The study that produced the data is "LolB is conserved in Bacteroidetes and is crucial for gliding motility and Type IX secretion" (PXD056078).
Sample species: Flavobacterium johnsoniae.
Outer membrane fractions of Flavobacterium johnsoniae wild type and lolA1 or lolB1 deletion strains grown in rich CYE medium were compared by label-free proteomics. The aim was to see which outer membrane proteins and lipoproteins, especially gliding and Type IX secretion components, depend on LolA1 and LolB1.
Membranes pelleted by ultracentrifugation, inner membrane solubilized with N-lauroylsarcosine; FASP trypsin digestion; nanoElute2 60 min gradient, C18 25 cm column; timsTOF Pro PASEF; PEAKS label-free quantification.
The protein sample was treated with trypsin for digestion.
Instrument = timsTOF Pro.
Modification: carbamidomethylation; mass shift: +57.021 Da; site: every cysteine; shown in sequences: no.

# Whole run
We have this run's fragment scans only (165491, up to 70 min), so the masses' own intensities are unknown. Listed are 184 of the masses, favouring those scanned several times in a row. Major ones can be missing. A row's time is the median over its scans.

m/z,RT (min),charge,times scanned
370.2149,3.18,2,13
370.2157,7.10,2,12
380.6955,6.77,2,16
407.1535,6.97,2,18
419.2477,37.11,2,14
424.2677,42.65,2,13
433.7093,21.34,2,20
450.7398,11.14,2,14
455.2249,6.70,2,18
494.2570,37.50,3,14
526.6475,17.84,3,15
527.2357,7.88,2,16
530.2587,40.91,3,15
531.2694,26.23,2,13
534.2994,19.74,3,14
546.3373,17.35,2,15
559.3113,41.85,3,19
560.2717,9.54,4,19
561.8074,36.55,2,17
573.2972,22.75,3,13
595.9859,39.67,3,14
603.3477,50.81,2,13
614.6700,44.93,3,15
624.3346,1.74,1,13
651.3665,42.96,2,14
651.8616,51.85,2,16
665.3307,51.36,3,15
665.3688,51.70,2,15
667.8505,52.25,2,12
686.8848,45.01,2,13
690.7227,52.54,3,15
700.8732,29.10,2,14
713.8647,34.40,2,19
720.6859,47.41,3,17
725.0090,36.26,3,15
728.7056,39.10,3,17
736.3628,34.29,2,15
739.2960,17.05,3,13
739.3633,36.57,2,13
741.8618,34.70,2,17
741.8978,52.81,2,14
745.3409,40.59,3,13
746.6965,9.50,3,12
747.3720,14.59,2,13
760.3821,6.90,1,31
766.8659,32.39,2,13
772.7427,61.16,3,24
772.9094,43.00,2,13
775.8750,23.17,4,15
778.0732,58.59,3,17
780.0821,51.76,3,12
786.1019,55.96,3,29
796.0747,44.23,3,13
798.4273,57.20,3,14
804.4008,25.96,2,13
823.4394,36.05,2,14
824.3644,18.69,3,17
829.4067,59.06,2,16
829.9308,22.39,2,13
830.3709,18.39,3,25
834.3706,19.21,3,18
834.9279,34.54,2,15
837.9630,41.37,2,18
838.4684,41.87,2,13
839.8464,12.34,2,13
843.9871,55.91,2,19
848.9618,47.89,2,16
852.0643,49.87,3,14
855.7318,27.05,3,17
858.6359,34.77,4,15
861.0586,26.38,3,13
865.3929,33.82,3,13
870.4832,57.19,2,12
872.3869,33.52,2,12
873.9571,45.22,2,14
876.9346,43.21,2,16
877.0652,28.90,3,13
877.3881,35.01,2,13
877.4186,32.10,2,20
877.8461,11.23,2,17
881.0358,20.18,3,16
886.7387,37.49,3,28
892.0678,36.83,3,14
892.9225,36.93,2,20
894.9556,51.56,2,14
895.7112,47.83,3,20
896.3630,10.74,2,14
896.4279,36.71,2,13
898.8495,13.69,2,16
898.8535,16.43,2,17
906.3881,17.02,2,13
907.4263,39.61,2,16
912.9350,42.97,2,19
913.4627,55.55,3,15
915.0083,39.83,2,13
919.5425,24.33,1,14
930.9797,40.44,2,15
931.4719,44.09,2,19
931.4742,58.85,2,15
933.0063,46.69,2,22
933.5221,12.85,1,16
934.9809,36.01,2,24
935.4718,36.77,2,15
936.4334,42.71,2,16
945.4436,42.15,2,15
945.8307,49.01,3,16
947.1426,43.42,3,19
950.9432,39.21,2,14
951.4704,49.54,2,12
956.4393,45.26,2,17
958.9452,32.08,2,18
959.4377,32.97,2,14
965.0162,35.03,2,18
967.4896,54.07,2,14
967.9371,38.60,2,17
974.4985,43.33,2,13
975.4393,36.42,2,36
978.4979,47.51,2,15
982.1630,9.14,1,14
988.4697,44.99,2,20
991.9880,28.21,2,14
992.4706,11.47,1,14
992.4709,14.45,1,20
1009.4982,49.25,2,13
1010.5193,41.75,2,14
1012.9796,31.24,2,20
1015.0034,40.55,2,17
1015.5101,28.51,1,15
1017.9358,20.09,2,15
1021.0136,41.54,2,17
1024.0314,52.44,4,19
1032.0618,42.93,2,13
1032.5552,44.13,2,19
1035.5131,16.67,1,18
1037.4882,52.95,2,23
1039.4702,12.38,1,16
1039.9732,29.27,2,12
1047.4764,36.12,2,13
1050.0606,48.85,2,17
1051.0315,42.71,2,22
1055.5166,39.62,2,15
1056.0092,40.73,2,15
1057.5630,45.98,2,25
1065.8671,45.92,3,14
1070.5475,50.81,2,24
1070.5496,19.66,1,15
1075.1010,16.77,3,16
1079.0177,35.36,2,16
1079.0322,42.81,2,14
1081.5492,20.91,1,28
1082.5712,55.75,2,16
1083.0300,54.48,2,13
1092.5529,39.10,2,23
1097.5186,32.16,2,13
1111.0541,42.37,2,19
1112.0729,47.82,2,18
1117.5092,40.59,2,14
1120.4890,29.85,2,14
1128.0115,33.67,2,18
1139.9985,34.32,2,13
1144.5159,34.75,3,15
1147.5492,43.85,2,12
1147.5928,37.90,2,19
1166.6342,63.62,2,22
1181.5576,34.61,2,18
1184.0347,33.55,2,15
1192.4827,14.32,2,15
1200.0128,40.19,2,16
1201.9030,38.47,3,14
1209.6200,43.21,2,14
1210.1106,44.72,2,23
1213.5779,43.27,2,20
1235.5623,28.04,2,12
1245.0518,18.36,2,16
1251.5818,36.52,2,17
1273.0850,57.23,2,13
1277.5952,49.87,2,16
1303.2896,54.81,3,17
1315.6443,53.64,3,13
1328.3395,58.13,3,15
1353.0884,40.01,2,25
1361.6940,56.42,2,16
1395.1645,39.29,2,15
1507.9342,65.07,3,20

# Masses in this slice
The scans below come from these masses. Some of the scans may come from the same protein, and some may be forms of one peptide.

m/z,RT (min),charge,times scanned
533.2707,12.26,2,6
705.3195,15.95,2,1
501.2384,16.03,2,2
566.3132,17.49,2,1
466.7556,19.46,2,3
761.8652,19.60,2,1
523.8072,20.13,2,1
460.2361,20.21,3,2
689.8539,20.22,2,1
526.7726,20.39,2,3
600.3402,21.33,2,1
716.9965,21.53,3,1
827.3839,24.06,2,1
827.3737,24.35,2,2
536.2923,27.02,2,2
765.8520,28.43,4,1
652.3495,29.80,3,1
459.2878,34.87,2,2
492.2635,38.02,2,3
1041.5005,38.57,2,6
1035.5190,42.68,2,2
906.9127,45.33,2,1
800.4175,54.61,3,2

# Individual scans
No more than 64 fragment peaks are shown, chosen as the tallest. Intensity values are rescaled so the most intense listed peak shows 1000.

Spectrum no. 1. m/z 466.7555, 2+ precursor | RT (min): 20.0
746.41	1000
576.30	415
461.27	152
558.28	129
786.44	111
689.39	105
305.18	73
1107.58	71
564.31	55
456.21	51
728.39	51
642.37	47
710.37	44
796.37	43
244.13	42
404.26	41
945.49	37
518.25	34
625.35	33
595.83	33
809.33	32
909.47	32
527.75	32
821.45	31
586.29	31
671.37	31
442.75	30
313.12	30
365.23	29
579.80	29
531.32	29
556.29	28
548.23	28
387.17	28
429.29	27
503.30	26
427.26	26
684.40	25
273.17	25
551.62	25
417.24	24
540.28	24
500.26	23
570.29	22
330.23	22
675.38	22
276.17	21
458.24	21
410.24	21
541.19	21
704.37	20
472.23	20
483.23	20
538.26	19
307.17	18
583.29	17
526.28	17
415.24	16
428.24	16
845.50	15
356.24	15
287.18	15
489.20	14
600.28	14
First choice: SVGLN(+0.98)GVGTK (prob. 99%)
From: DNA topoisomerase (ATP-hydrolyzing) (SAMN05444388_105218, A0A1M5P320)
Fragment assignments: 244.13 = b_3 | 305.18 = y_3 | 404.26 = y_4 | 458.24 = parent-NH3²⁺ | 461.27 = y_5 | 472.23 = b_5 | 576.30 = y_6 | 671.37 = y_7-H2O | 689.39 = y_7 | 728.39 = y_8-H2O | 746.41 = y_8

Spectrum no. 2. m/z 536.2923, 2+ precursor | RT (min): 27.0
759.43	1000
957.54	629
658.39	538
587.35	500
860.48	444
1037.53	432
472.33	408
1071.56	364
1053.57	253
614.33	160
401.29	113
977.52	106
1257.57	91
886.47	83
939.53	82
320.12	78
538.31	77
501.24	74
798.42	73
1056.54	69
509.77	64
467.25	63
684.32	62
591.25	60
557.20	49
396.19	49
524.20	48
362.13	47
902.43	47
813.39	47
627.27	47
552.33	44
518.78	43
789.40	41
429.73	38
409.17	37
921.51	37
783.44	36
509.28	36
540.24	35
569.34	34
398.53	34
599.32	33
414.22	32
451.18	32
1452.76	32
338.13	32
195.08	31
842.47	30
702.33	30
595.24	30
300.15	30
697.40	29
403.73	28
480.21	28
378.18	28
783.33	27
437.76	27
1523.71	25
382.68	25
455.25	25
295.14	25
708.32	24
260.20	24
First choice: NPTTADALLR (prob. 99%)
From: DNA topoisomerase (ATP-hydrolyzing) (SAMN05444388_105218, A0A1M5P320)
Fragment assignments: 195.08 = b_2-NH3 | 295.14 = b_3-H2O | 396.19 = b_4-H2O | 401.29 = y_3 | 472.33 = y_4 | 569.34 = y_5-H2O | 587.35 = y_5 | 658.39 = y_6 | 759.43 = y_7 | 842.47 = y_8-H2O | 860.48 = y_8 | 939.53 = y_9-H2O | 957.54 = y_9

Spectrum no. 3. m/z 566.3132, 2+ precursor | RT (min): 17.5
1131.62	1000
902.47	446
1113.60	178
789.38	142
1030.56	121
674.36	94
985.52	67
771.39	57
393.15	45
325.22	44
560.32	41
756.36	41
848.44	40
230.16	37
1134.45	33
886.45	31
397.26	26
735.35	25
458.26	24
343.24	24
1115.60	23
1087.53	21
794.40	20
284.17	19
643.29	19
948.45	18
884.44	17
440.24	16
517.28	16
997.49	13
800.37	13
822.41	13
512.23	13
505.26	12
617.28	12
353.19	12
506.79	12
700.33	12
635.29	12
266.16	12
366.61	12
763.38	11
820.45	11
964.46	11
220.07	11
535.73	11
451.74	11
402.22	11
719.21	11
First choice: TKLDNYLHK (prob. 99%)
From: DNA topoisomerase (ATP-hydrolyzing) (SAMN05444388_105218, A0A1M5P320)
Fragment assignments: 266.16 = y_2-H2O | 284.17 = y_2 | 325.22 = b_3-H2O | 343.24 = b_3 | 397.26 = y_3 | 451.74 = y_7²⁺ | 458.26 = b_4 | 506.79 = y_8-H2O²⁺ | 560.32 = y_4 | 674.36 = y_5 | 735.35 = b_6 | 771.39 = y_6-H2O | 789.38 = y_6 | 820.45 = a_7 | 848.44 = b_7 | 902.47 = y_7 | 985.52 = b_8 | 1030.56 = y_8 | 1131.62 = parent

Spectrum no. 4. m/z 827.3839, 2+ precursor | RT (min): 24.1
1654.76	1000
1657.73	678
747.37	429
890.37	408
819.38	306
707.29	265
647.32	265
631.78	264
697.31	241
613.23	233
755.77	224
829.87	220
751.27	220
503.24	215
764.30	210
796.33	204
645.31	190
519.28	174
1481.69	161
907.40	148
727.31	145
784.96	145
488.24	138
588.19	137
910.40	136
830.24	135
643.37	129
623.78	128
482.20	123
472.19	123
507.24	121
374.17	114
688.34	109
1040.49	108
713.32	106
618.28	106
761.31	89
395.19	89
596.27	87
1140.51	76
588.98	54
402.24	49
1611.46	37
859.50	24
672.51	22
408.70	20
First choice: MLEQNQYTEDNIR (prob. 90%)
From: DNA topoisomerase (ATP-hydrolyzing) (SAMN05444388_105218, A0A1M5P320)
Fragment assignments: 374.17 = b_3 | 402.24 = y_3 | 727.31 = b_6-NH3 | 747.37 = y_6 | 890.37 = b_7-NH3 | 907.40 = b_7

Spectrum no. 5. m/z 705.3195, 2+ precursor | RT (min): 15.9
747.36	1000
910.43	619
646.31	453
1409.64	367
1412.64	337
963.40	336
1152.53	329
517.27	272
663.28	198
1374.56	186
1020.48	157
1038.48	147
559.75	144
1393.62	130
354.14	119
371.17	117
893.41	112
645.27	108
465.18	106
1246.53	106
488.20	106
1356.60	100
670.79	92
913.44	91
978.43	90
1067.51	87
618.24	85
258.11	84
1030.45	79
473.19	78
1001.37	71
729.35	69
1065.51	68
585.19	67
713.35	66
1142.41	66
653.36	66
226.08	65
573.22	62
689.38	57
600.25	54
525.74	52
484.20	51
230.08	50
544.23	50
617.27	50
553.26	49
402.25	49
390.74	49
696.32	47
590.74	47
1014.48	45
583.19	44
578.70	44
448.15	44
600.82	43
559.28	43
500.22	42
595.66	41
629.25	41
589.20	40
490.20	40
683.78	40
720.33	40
Relative to scan 4, this peptide measures about 244.13 Da lighter. Shared peaks include scan 4's y_3 and y_6. Shifted by that mass: scan 4's b_7 to 663.28 (b_5 here).
First choice: EQNQYTEDNIR (prob. 99%)
From: DNA topoisomerase (ATP-hydrolyzing) (SAMN05444388_105218, A0A1M5P320)
Fragment assignments: 230.08 = DN internal | 258.11 = b_2 | 354.14 = b_3-H2O | 371.17 = QNQ internal | 402.25 = y_3 | 500.22 = b_4 | 517.27 = y_4 | 645.27 = b_5-H2O | 646.31 = y_5 | 663.28 = b_5 | 696.32 = parent-H2O²⁺ | 729.35 = y_6-H2O | 747.36 = y_6 | 893.41 = y_7-NH3 | 910.43 = y_7 | 1020.48 = y_8-H2O | 1038.48 = y_8 | 1152.53 = y_9 | 1409.64 = parent

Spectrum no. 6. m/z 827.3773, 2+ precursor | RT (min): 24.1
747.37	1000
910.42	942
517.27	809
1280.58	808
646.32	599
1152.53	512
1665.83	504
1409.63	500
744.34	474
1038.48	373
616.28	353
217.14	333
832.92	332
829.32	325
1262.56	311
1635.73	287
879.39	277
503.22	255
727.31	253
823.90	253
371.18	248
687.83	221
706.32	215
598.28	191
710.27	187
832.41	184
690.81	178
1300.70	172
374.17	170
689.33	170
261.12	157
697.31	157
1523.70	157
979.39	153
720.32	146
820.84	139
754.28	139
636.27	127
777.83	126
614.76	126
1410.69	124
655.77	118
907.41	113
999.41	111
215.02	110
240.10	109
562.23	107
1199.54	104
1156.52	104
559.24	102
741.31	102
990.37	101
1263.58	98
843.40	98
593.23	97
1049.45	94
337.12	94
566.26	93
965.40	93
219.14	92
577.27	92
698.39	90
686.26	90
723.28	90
Same precursor as scan 4 and at about the same time. Shared peaks include that scan's b_3, b_7 and y_6.
First choice: MLEQNQYTEDNIR (prob. 99%)
From: DNA topoisomerase (ATP-hydrolyzing) (SAMN05444388_105218, A0A1M5P320)
Fragment assignments: 217.14 = a_2 | 374.17 = b_3 | 517.27 = y_4 | 598.28 = b_5-H2O | 616.28 = b_5 | 646.32 = y_5 | 727.31 = b_6-NH3 | 744.34 = b_6 | 747.37 = y_6 | 907.41 = b_7 | 910.42 = y_7 | 1038.48 = y_8 | 1152.53 = y_9 | 1262.56 = y_10-H2O | 1263.58 = y_10-NH3 | 1280.58 = y_10 | 1409.63 = y_11

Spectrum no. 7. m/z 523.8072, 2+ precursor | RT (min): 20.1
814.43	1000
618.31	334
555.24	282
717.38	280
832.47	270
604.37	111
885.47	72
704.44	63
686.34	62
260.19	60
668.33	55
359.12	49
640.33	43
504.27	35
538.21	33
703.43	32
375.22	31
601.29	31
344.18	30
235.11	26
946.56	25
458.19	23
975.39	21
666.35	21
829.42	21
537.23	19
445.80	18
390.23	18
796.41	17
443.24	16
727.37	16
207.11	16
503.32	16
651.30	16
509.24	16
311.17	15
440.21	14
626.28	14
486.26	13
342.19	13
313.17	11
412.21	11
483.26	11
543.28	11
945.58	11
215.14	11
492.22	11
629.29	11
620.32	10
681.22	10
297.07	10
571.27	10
First choice: TIEVTIKDK (prob. 99%)
From: DNA topoisomerase (ATP-hydrolyzing) (SAMN05444388_105218, A0A1M5P320)
Fragment assignments: 215.14 = b_2 | 344.18 = b_3 | 390.23 = y_3 | 443.24 = b_4 | 503.32 = y_4 | 604.37 = y_5 | 703.43 = y_6 | 832.47 = y_7 | 945.58 = y_8
Likely co-fragmented peptide: YAPVNEDIK (2+), giving 260.19 = y_2 | 375.22 = y_3 | 504.27 = y_4 | 618.31 = y_5 | 717.38 = y_6 | 814.43 = y_7 | 885.47 = y_8

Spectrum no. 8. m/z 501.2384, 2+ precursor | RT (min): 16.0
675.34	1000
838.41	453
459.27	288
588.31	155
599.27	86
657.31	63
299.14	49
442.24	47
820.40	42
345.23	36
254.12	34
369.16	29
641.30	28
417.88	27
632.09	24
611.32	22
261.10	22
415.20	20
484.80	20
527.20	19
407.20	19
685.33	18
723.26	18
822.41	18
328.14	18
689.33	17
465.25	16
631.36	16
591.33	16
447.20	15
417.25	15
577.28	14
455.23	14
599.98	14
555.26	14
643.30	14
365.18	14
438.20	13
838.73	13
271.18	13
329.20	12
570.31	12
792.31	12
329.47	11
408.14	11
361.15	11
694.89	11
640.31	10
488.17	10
First choice: YYSENGLR (prob. 99%)
From: DNA topoisomerase (ATP-hydrolyzing) (SAMN05444388_105218, A0A1M5P320)
Fragment assignments: 271.18 = y_2-NH3 | 299.14 = a_2 | 345.23 = y_3 | 442.24 = y_4-NH3 | 459.27 = y_4 | 588.31 = y_5 | 675.34 = y_6 | 820.40 = y_7-H2O | 838.41 = y_7

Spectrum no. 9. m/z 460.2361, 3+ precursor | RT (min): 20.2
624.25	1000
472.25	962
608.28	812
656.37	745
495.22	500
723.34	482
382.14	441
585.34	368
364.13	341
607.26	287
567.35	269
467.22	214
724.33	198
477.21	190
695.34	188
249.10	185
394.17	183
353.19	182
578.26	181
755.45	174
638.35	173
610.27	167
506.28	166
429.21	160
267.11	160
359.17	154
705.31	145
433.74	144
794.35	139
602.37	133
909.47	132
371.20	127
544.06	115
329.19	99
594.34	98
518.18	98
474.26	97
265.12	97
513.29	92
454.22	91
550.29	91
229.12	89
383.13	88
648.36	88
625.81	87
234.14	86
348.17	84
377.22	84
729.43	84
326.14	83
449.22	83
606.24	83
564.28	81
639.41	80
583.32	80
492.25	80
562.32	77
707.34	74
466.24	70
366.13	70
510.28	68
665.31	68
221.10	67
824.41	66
First choice: EHDIEVALTHSK (prob. 99%)
From: DNA topoisomerase (ATP-hydrolyzing) (SAMN05444388_105218, A0A1M5P320)
Fragment assignments: 229.12 = DI internal | 234.14 = y_2 | 249.10 = b_2-H2O | 267.11 = b_2 | 353.19 = y_3-H2O | 364.13 = b_3-H2O | 371.20 = y_3 | 382.14 = b_3 | 433.74 = y_8-H2O²⁺ | 467.22 = a_4 | 472.25 = y_4 | 477.21 = b_4-H2O | 495.22 = b_4 | 564.28 = b_10-H2O²⁺ | 585.34 = y_5 | 606.24 = b_5-H2O | 638.35 = y_6-H2O | 656.37 = y_6 | 695.34 = a_6 | 705.31 = b_6-H2O | 723.34 = b_6 | 755.45 = y_7

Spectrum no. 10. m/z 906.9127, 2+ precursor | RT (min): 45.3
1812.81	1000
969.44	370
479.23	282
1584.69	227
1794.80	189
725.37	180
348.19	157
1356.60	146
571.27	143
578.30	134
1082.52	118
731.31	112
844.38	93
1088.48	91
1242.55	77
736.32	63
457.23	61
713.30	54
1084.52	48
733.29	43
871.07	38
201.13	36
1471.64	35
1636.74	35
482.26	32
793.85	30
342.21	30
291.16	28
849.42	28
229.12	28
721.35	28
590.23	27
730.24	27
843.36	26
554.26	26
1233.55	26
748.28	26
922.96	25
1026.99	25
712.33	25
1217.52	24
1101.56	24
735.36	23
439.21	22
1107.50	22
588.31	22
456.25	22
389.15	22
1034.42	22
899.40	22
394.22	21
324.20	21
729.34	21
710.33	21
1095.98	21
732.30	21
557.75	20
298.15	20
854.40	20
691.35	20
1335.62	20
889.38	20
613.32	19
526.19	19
First choice: EVLDNCIDEFVMGSGK (prob. 99%)
From: DNA topoisomerase (ATP-hydrolyzing) (SAMN05444388_105218, A0A1M5P320)
Fragment assignments: 201.13 = a_2 | 229.12 = b_2 | 324.20 = b_3-H2O | 348.19 = y_4 | 389.15 = CID internal | 439.21 = b_4-H2O | 457.23 = b_4 | 479.23 = y_5 | 554.26 = b_5-NH3 | 571.27 = b_5 | 578.30 = y_6 | 713.30 = b_6-H2O | 725.37 = y_7 | 731.31 = b_6 | 736.32 = y_13²⁺ | 844.38 = b_7 | 854.40 = y_8 | 969.44 = y_9 | 1082.52 = y_10 | 1088.48 = b_9 | 1217.52 = b_10-H2O | 1242.55 = y_11 | 1356.60 = y_12 | 1471.64 = y_13 | 1584.69 = y_14 | 1812.81 = parent

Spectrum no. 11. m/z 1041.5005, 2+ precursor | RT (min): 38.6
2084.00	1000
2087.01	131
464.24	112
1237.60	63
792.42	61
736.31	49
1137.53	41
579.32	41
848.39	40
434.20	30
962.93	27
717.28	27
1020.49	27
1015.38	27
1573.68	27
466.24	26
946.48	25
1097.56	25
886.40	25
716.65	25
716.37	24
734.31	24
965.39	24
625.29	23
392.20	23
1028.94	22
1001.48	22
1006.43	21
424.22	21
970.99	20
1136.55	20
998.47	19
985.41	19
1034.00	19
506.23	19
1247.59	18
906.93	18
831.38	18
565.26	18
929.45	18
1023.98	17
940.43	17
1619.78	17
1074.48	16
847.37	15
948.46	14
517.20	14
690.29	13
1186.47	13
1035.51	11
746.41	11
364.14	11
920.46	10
First choice: AAEFSGGNLVSEEDVIDTTK (prob. 90%)
From: DNA topoisomerase (ATP-hydrolyzing) (SAMN05444388_105218, A0A1M5P320)
Fragment assignments: 464.24 = y_4 | 506.23 = b_5 | 717.28 = b_8-NH3 | 734.31 = b_8 | 920.46 = y_8 | 929.45 = b_10-NH3 | 946.48 = b_10 | 1136.55 = y_10

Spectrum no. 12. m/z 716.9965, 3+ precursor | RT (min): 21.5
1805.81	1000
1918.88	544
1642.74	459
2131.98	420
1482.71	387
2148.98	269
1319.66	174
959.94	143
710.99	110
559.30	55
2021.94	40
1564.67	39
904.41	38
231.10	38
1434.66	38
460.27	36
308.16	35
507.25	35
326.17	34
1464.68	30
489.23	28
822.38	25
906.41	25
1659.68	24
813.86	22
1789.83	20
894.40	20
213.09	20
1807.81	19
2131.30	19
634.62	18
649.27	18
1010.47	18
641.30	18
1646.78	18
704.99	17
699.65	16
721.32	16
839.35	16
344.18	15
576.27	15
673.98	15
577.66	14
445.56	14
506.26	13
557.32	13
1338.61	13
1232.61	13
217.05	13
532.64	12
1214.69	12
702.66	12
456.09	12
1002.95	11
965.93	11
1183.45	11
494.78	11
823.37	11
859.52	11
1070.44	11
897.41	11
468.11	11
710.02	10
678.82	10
First choice: ETIYCYSDEERKDAIEK (prob. 99%)
From: DNA topoisomerase (ATP-hydrolyzing) (SAMN05444388_105218, A0A1M5P320)
Fragment assignments: 213.09 = b_2-H2O | 231.10 = b_2 | 326.17 = b_3-H2O | 344.18 = b_3 | 460.27 = y_4 | 489.23 = b_4-H2O | 494.78 = y_8²⁺ | 507.25 = b_4 | 559.30 = y_9²⁺ | 649.27 = b_5-H2O | 673.98 = y_16³⁺ | 710.99 = parent-H2O³⁺ | 894.40 = y_14-H2O²⁺ | 959.94 = y_15²⁺ | 1010.47 = y_16²⁺ | 1232.61 = y_10 | 1319.66 = y_11 | 1464.68 = y_12-H2O | 1482.71 = y_12 | 1642.74 = y_13 | 1805.81 = y_14 | 1918.88 = y_15 | 2148.98 = parent

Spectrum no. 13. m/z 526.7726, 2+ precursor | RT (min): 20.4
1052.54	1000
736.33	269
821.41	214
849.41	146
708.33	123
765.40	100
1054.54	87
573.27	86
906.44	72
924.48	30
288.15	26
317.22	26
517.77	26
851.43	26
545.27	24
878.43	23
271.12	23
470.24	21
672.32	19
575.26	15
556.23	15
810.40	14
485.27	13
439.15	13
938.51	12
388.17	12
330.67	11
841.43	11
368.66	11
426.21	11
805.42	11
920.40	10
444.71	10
First choice: MRPGMYIGK (prob. 99%)
From: DNA topoisomerase (ATP-hydrolyzing) (SAMN05444388_105218, A0A1M5P320)
Fragment assignments: 271.12 = b_2-NH3 | 288.15 = b_2 | 317.22 = y_3 | 368.66 = b_6²⁺ | 444.71 = b_8-H2O²⁺ | 517.77 = parent-H2O²⁺ | 545.27 = a_5 | 556.23 = b_5-NH3 | 573.27 = b_5 | 736.33 = b_6 | 765.40 = y_7 | 849.41 = b_7 | 906.44 = b_8 | 1052.54 = parent

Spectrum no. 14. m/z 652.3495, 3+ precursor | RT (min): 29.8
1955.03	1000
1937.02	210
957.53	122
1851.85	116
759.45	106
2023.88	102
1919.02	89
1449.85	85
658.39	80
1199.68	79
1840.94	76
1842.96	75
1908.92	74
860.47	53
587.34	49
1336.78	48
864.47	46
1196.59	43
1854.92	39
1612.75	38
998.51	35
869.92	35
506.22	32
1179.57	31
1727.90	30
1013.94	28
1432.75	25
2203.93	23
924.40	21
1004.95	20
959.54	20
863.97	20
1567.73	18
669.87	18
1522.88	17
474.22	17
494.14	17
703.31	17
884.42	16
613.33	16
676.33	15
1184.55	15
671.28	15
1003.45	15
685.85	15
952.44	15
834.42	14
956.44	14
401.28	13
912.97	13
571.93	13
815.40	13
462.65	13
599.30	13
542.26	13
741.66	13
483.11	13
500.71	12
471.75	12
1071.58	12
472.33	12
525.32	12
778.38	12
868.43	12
Relative to scan 2, this peptide measures about 883.46 Da heavier. Recurring here: scan 2's y_4, y_5, y_6, y_7, y_8 and y_9.
First choice: LDNYLHKNPTTADALLR (prob. 99%)
From: DNA topoisomerase (ATP-hydrolyzing) (SAMN05444388_105218, A0A1M5P320)
Fragment assignments: 472.33 = y_4 | 506.22 = b_4 | 587.34 = y_5 | 658.39 = y_6 | 676.33 = b_12-NH3²⁺ | 759.45 = y_7 | 834.42 = b_15²⁺ | 860.47 = y_8 | 863.97 = y_15²⁺ | 912.97 = y_16-NH3²⁺ | 957.53 = y_9 | 998.51 = b_8 | 1071.58 = y_10 | 1179.57 = b_10-NH3 | 1196.59 = b_10 | 1199.68 = y_11 | 1955.03 = parent

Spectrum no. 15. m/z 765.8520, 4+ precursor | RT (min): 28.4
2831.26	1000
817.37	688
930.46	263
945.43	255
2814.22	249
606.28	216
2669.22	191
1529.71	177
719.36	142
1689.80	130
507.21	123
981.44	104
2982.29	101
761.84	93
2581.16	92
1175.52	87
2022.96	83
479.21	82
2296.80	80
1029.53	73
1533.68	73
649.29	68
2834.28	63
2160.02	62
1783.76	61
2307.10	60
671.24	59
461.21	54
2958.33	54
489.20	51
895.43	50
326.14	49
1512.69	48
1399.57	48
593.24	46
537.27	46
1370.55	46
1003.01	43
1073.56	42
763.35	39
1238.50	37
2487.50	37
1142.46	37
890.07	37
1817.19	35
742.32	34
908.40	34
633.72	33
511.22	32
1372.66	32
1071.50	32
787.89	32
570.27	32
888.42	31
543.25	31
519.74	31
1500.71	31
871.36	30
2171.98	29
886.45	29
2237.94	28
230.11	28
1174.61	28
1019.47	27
First choice: TQYSEEYHSFVN(+0.98)GQNTTQGGTHLAAYR (prob. 85%)
From: DNA topoisomerase (ATP-hydrolyzing) (SAMN05444388_105218, A0A1M5P320)
Fragment assignments: 230.11 = b_2 | 787.89 = y_15²⁺ | 890.07 = y_24³⁺ | 908.40 = b_25³⁺ | 1071.50 = y_20-H2O²⁺ | 1073.56 = y_10 | 1174.61 = y_11 | 1372.66 = y_13-NH3 | 1500.71 = y_14-NH3 | 1689.80 = y_16 | 2022.96 = y_19 | 2160.02 = y_20 | 2814.22 = y_25-NH3 | 2831.26 = y_25

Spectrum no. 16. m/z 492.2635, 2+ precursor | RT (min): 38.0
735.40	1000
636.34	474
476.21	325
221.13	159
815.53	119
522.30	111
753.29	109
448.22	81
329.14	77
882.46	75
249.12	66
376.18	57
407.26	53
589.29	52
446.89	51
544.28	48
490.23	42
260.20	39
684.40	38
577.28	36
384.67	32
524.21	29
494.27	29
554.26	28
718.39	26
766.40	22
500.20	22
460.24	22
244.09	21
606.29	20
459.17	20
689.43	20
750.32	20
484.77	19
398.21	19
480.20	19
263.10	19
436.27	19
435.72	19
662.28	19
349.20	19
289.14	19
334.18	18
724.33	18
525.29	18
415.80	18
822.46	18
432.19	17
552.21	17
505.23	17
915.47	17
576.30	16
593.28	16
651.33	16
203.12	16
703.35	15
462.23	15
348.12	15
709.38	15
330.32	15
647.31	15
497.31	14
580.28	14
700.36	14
First choice: TFVNDFIK (prob. 99%)
From: DNA topoisomerase (ATP-hydrolyzing) (SAMN05444388_105218, A0A1M5P320)
Fragment assignments: 221.13 = a_2 | 249.12 = b_2 | 260.20 = y_2 | 329.14 = VND internal | 407.26 = y_3 | 462.23 = b_4 | 476.21 = FVND internal | 490.23 = NDFI internal | 522.30 = y_4 | 636.34 = y_5 | 718.39 = y_6-NH3 | 724.33 = b_6 | 735.40 = y_6 | 882.46 = y_7

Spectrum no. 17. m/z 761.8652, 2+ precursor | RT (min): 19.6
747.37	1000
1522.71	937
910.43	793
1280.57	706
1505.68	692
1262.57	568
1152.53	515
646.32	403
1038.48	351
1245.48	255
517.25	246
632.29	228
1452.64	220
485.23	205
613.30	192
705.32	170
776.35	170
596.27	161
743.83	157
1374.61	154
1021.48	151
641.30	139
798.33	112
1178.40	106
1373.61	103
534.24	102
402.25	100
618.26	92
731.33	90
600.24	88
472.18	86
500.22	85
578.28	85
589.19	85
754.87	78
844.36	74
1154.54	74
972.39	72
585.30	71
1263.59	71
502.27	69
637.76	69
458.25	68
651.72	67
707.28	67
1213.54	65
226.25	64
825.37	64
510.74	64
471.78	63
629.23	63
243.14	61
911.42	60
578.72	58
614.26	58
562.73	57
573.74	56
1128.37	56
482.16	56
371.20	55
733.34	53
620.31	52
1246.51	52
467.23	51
Against scan 5, this peptide measures about 113.09 Da heavier. The peaks in common include that scan's y_3, y_5, y_6, y_7, y_8 and y_9. Moved by the same mass: that scan's b_2 to 371.20 (b_3 here), b_4 to 613.30 (b_5 here).
First choice: LEQNQYTEDNIR (prob. 99%)
From: DNA topoisomerase (ATP-hydrolyzing) (SAMN05444388_105218, A0A1M5P320)
Fragment assignments: 371.20 = b_3 | 402.25 = y_3 | 467.23 = b_4-H2O | 485.23 = b_4 | 510.74 = y_8-H2O²⁺ | 585.30 = a_5 | 596.27 = b_5-NH3 | 613.30 = b_5 | 632.29 = y_10-NH3²⁺ | 646.32 = y_5 | 705.32 = y_11²⁺ | 747.37 = y_6 | 776.35 = b_6 | 910.43 = y_7 | 1038.48 = y_8 | 1152.53 = y_9 | 1262.57 = y_10-H2O | 1280.57 = y_10 | 1522.71 = parent

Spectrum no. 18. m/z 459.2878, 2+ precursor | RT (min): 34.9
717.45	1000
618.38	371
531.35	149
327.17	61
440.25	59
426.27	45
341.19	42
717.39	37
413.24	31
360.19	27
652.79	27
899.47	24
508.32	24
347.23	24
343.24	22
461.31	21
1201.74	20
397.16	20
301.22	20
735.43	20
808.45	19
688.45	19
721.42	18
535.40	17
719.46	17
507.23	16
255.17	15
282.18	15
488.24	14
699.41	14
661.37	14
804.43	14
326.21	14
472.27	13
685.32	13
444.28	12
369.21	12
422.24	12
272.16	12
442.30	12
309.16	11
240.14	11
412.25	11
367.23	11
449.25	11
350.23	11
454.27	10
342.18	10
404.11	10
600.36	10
First choice: SIVSAISIK (prob. 99%)
From: DNA topoisomerase (ATP-hydrolyzing) (SAMN05444388_105218, A0A1M5P320)
Fragment assignments: 272.16 = SAI internal | 282.18 = b_3-H2O | 347.23 = y_3 | 350.23 = y_7-H2O²⁺ | 369.21 = b_4-H2O | 440.25 = b_5-H2O | 442.30 = y_4-H2O | 531.35 = y_5 | 600.36 = y_6-H2O | 618.38 = y_6 | 717.45 = y_7

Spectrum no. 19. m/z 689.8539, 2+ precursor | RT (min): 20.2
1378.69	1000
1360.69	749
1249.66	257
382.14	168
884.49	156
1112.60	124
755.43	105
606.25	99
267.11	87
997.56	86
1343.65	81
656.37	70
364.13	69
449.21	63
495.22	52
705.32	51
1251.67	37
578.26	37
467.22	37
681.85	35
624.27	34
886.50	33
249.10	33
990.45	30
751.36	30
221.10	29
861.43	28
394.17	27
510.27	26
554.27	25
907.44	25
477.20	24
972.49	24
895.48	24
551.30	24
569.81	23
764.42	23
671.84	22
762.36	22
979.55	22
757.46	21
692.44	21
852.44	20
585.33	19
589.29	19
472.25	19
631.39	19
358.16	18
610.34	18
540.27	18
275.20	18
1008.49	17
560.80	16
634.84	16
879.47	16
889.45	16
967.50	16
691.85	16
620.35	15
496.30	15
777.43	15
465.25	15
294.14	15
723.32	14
The same neutral mass as scan 9, in a different charge state and at about the same time. The peaks in common include scan 9's b_2, b_3, b_4, y_4, y_5, y_6 and y_7.
First choice: EHDIEVALTHSK (prob. 99%)
From: DNA topoisomerase (ATP-hydrolyzing) (SAMN05444388_105218, A0A1M5P320)
Fragment assignments: 249.10 = b_2-H2O | 267.11 = b_2 | 358.16 = DIE internal | 364.13 = b_3-H2O | 382.14 = b_3 | 467.22 = a_4 | 472.25 = y_4 | 477.20 = b_4-H2O | 495.22 = b_4 | 585.33 = y_5 | 606.25 = b_5-H2O | 624.27 = b_5 | 656.37 = y_6 | 705.32 = b_6-H2O | 723.32 = b_6 | 755.43 = y_7 | 884.49 = y_8 | 889.45 = b_8-H2O | 907.44 = b_8 | 979.55 = y_9-H2O | 997.56 = y_9 | 1008.49 = b_9 | 1112.60 = y_10 | 1249.66 = y_11 | 1378.69 = parent

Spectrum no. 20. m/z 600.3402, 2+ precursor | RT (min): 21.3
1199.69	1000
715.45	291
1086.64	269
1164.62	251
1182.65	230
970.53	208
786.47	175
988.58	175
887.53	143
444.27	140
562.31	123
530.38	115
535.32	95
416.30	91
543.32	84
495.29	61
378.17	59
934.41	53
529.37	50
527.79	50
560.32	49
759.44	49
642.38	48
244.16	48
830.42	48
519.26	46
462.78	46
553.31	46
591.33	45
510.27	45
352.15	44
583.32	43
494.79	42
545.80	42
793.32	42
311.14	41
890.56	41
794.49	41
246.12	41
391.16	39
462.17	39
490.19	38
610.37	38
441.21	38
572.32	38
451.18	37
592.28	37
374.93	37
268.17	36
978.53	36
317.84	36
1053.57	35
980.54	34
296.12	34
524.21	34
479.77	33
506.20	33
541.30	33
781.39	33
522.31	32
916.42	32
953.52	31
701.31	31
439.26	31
Compared with scan 2, this peptide measures about 128.10 Da heavier. Moved by the same mass: scan 2's y_3 to 529.37 (y_4 here), y_5 to 715.45 (y_6 here), y_6 to 786.47 (y_7 here), y_7 to 887.53 (y_8 here), y_8 to 988.58 (y_9 here).
First choice: NPTTADALLRK (prob. 99%)
From: DNA topoisomerase (ATP-hydrolyzing) (SAMN05444388_105218, A0A1M5P320)
Fragment assignments: 296.12 = b_3-NH3 | 416.30 = y_3 | 444.27 = y_8²⁺ | 494.79 = y_9²⁺ | 529.37 = y_4 | 543.32 = y_10²⁺ | 591.33 = parent-H2O²⁺ | 715.45 = y_6 | 786.47 = y_7 | 887.53 = y_8 | 988.58 = y_9 | 1053.57 = b_10

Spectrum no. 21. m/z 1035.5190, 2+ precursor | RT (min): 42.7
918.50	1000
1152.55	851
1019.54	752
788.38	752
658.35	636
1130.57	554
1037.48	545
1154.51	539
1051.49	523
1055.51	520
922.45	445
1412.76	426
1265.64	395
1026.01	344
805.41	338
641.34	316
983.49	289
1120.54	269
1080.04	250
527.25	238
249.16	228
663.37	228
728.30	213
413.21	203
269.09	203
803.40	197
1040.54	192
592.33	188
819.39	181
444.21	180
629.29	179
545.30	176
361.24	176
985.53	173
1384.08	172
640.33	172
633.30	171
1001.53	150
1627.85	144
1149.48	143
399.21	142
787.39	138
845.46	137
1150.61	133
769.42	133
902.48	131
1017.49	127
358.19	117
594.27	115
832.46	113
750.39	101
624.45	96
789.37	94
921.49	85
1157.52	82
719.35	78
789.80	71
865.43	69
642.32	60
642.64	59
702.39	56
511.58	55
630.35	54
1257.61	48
First choice: NLESTLFITEGDSASGSITK (prob. 99%)
From: DNA topoisomerase (ATP-hydrolyzing) (SAMN05444388_105218, A0A1M5P320)
Fragment assignments: 361.24 = y_3 | 444.21 = b_4 | 527.25 = b_5-H2O | 592.33 = y_6 | 640.33 = b_6-H2O | 658.35 = b_6 | 663.37 = y_7 | 750.39 = y_8 | 787.39 = b_7-H2O | 788.38 = b_7-NH3 | 805.41 = b_7 | 865.43 = y_9 | 918.50 = b_8 | 922.45 = y_10 | 1001.53 = b_9-H2O | 1019.54 = b_9 | 1051.49 = y_11 | 1130.57 = b_10-H2O | 1152.55 = y_12 | 1265.64 = y_13

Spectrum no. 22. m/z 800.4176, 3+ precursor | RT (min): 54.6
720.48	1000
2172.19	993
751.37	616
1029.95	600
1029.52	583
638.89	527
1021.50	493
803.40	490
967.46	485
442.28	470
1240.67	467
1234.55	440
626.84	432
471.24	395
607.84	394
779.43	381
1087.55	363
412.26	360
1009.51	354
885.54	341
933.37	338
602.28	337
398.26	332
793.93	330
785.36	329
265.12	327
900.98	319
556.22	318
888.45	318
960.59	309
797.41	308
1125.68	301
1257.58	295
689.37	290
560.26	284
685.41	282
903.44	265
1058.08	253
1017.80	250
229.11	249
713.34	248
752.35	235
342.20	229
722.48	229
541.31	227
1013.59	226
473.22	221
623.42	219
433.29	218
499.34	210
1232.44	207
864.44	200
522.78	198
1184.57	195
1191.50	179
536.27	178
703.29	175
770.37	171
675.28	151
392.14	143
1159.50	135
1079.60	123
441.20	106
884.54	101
First choice: DLLEETISEEDLEYPIIHLK (prob. 90%)
From: DNA topoisomerase (ATP-hydrolyzing) (SAMN05444388_105218, A0A1M5P320)
Fragment assignments: 342.20 = b_3 | 442.28 = y_7²⁺ | 471.24 = b_4 | 623.42 = y_5 | 720.48 = y_6 | 1029.52 = y_17²⁺ | 1125.68 = y_9

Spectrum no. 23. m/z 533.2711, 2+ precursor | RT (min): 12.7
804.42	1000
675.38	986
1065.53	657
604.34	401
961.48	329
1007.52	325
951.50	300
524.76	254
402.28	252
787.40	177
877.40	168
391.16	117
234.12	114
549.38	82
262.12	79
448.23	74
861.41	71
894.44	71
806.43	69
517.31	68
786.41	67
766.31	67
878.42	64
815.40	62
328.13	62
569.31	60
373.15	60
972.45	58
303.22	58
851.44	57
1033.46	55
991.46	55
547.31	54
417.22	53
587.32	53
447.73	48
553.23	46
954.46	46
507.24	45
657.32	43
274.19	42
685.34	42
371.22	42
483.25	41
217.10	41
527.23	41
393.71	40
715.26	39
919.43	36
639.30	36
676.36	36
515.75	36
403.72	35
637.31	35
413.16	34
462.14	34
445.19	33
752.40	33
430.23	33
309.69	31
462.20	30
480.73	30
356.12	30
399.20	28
First choice: NFEASDVRK (prob. 99%)
From: DNA topoisomerase (ATP-hydrolyzing) (SAMN05444388_105218, A0A1M5P320)
Fragment assignments: 234.12 = a_2 | 262.12 = b_2 | 303.22 = y_2 | 373.15 = b_3-H2O | 391.16 = b_3 | 393.71 = y_7-H2O²⁺ | 402.28 = y_3 | 462.20 = b_4 | 517.31 = y_4 | 524.76 = parent-NH3²⁺ | 587.32 = y_5-NH3 | 604.34 = y_5 | 675.38 = y_6 | 786.41 = y_7-H2O | 787.40 = y_7-NH3 | 804.42 = y_7 | 919.43 = b_8 | 951.50 = y_8 | 1065.53 = parent

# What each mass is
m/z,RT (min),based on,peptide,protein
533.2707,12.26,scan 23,NFEASDVRK,DNA topoisomerase (ATP-hydrolyzing) (A0A1M5P320)
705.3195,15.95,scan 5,EQNQYTEDNIR,DNA topoisomerase (ATP-hydrolyzing) (A0A1M5P320)
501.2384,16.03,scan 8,YYSENGLR,DNA topoisomerase (ATP-hydrolyzing) (A0A1M5P320)
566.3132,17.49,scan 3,TKLDNYLHK,DNA topoisomerase (ATP-hydrolyzing) (A0A1M5P320)
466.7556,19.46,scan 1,SVGLN(+0.98)GVGTK,DNA topoisomerase (ATP-hydrolyzing) (A0A1M5P320)
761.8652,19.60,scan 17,LEQNQYTEDNIR,DNA topoisomerase (ATP-hydrolyzing) (A0A1M5P320)
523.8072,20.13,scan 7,TIEVTIKDK,DNA topoisomerase (ATP-hydrolyzing) (A0A1M5P320)
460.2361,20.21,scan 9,EHDIEVALTHSK,DNA topoisomerase (ATP-hydrolyzing) (A0A1M5P320)
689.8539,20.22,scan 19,EHDIEVALTHSK,DNA topoisomerase (ATP-hydrolyzing) (A0A1M5P320)
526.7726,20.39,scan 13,MRPGMYIGK,DNA topoisomerase (ATP-hydrolyzing) (A0A1M5P320)
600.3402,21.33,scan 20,NPTTADALLRK,DNA topoisomerase (ATP-hydrolyzing) (A0A1M5P320)
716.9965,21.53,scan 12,ETIYCYSDEERKDAIEK,DNA topoisomerase (ATP-hydrolyzing) (A0A1M5P320)
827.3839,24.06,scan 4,MLEQNQYTEDNIR,DNA topoisomerase (ATP-hydrolyzing) (A0A1M5P320)
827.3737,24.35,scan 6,MLEQNQYTEDNIR,DNA topoisomerase (ATP-hydrolyzing) (A0A1M5P320)
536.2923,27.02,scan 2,NPTTADALLR,DNA topoisomerase (ATP-hydrolyzing) (A0A1M5P320)
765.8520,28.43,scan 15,TQYSEEYHSFVN(+0.98)GQNTTQGGTHLAAYR,DNA topoisomerase (ATP-hydrolyzing) (A0A1M5P320)
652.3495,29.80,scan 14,LDNYLHKNPTTADALLR,DNA topoisomerase (ATP-hydrolyzing) (A0A1M5P320)
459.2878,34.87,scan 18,SIVSAISIK,DNA topoisomerase (ATP-hydrolyzing) (A0A1M5P320)
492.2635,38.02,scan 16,TFVNDFIK,DNA topoisomerase (ATP-hydrolyzing) (A0A1M5P320)
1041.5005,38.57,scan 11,AAEFSGGNLVSEEDVIDTTK,DNA topoisomerase (ATP-hydrolyzing) (A0A1M5P320)
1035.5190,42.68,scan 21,NLESTLFITEGDSASGSITK,DNA topoisomerase (ATP-hydrolyzing) (A0A1M5P320)
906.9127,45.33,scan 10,EVLDNCIDEFVMGSGK,DNA topoisomerase (ATP-hydrolyzing) (A0A1M5P320)
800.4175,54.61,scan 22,DLLEETISEEDLEYPIIHLK,DNA topoisomerase (ATP-hydrolyzing) (A0A1M5P320)

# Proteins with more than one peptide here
- Scans 1, 2, 3, 4, 5, 6, 7, 8, 9, 10, 11, 12, 13, 14, 15, 16, 17, 18, 19, 20, 21, 22 and 23: 21 peptides of DNA topoisomerase (ATP-hydrolyzing) (SAMN05444388_105218, A0A1M5P320). These scans cover residues 1-13, 23-31, 48-72, 109-118, 139-158, 206-272, 286-303, 335-362, 409-428 and 531-547 of its 622 residues.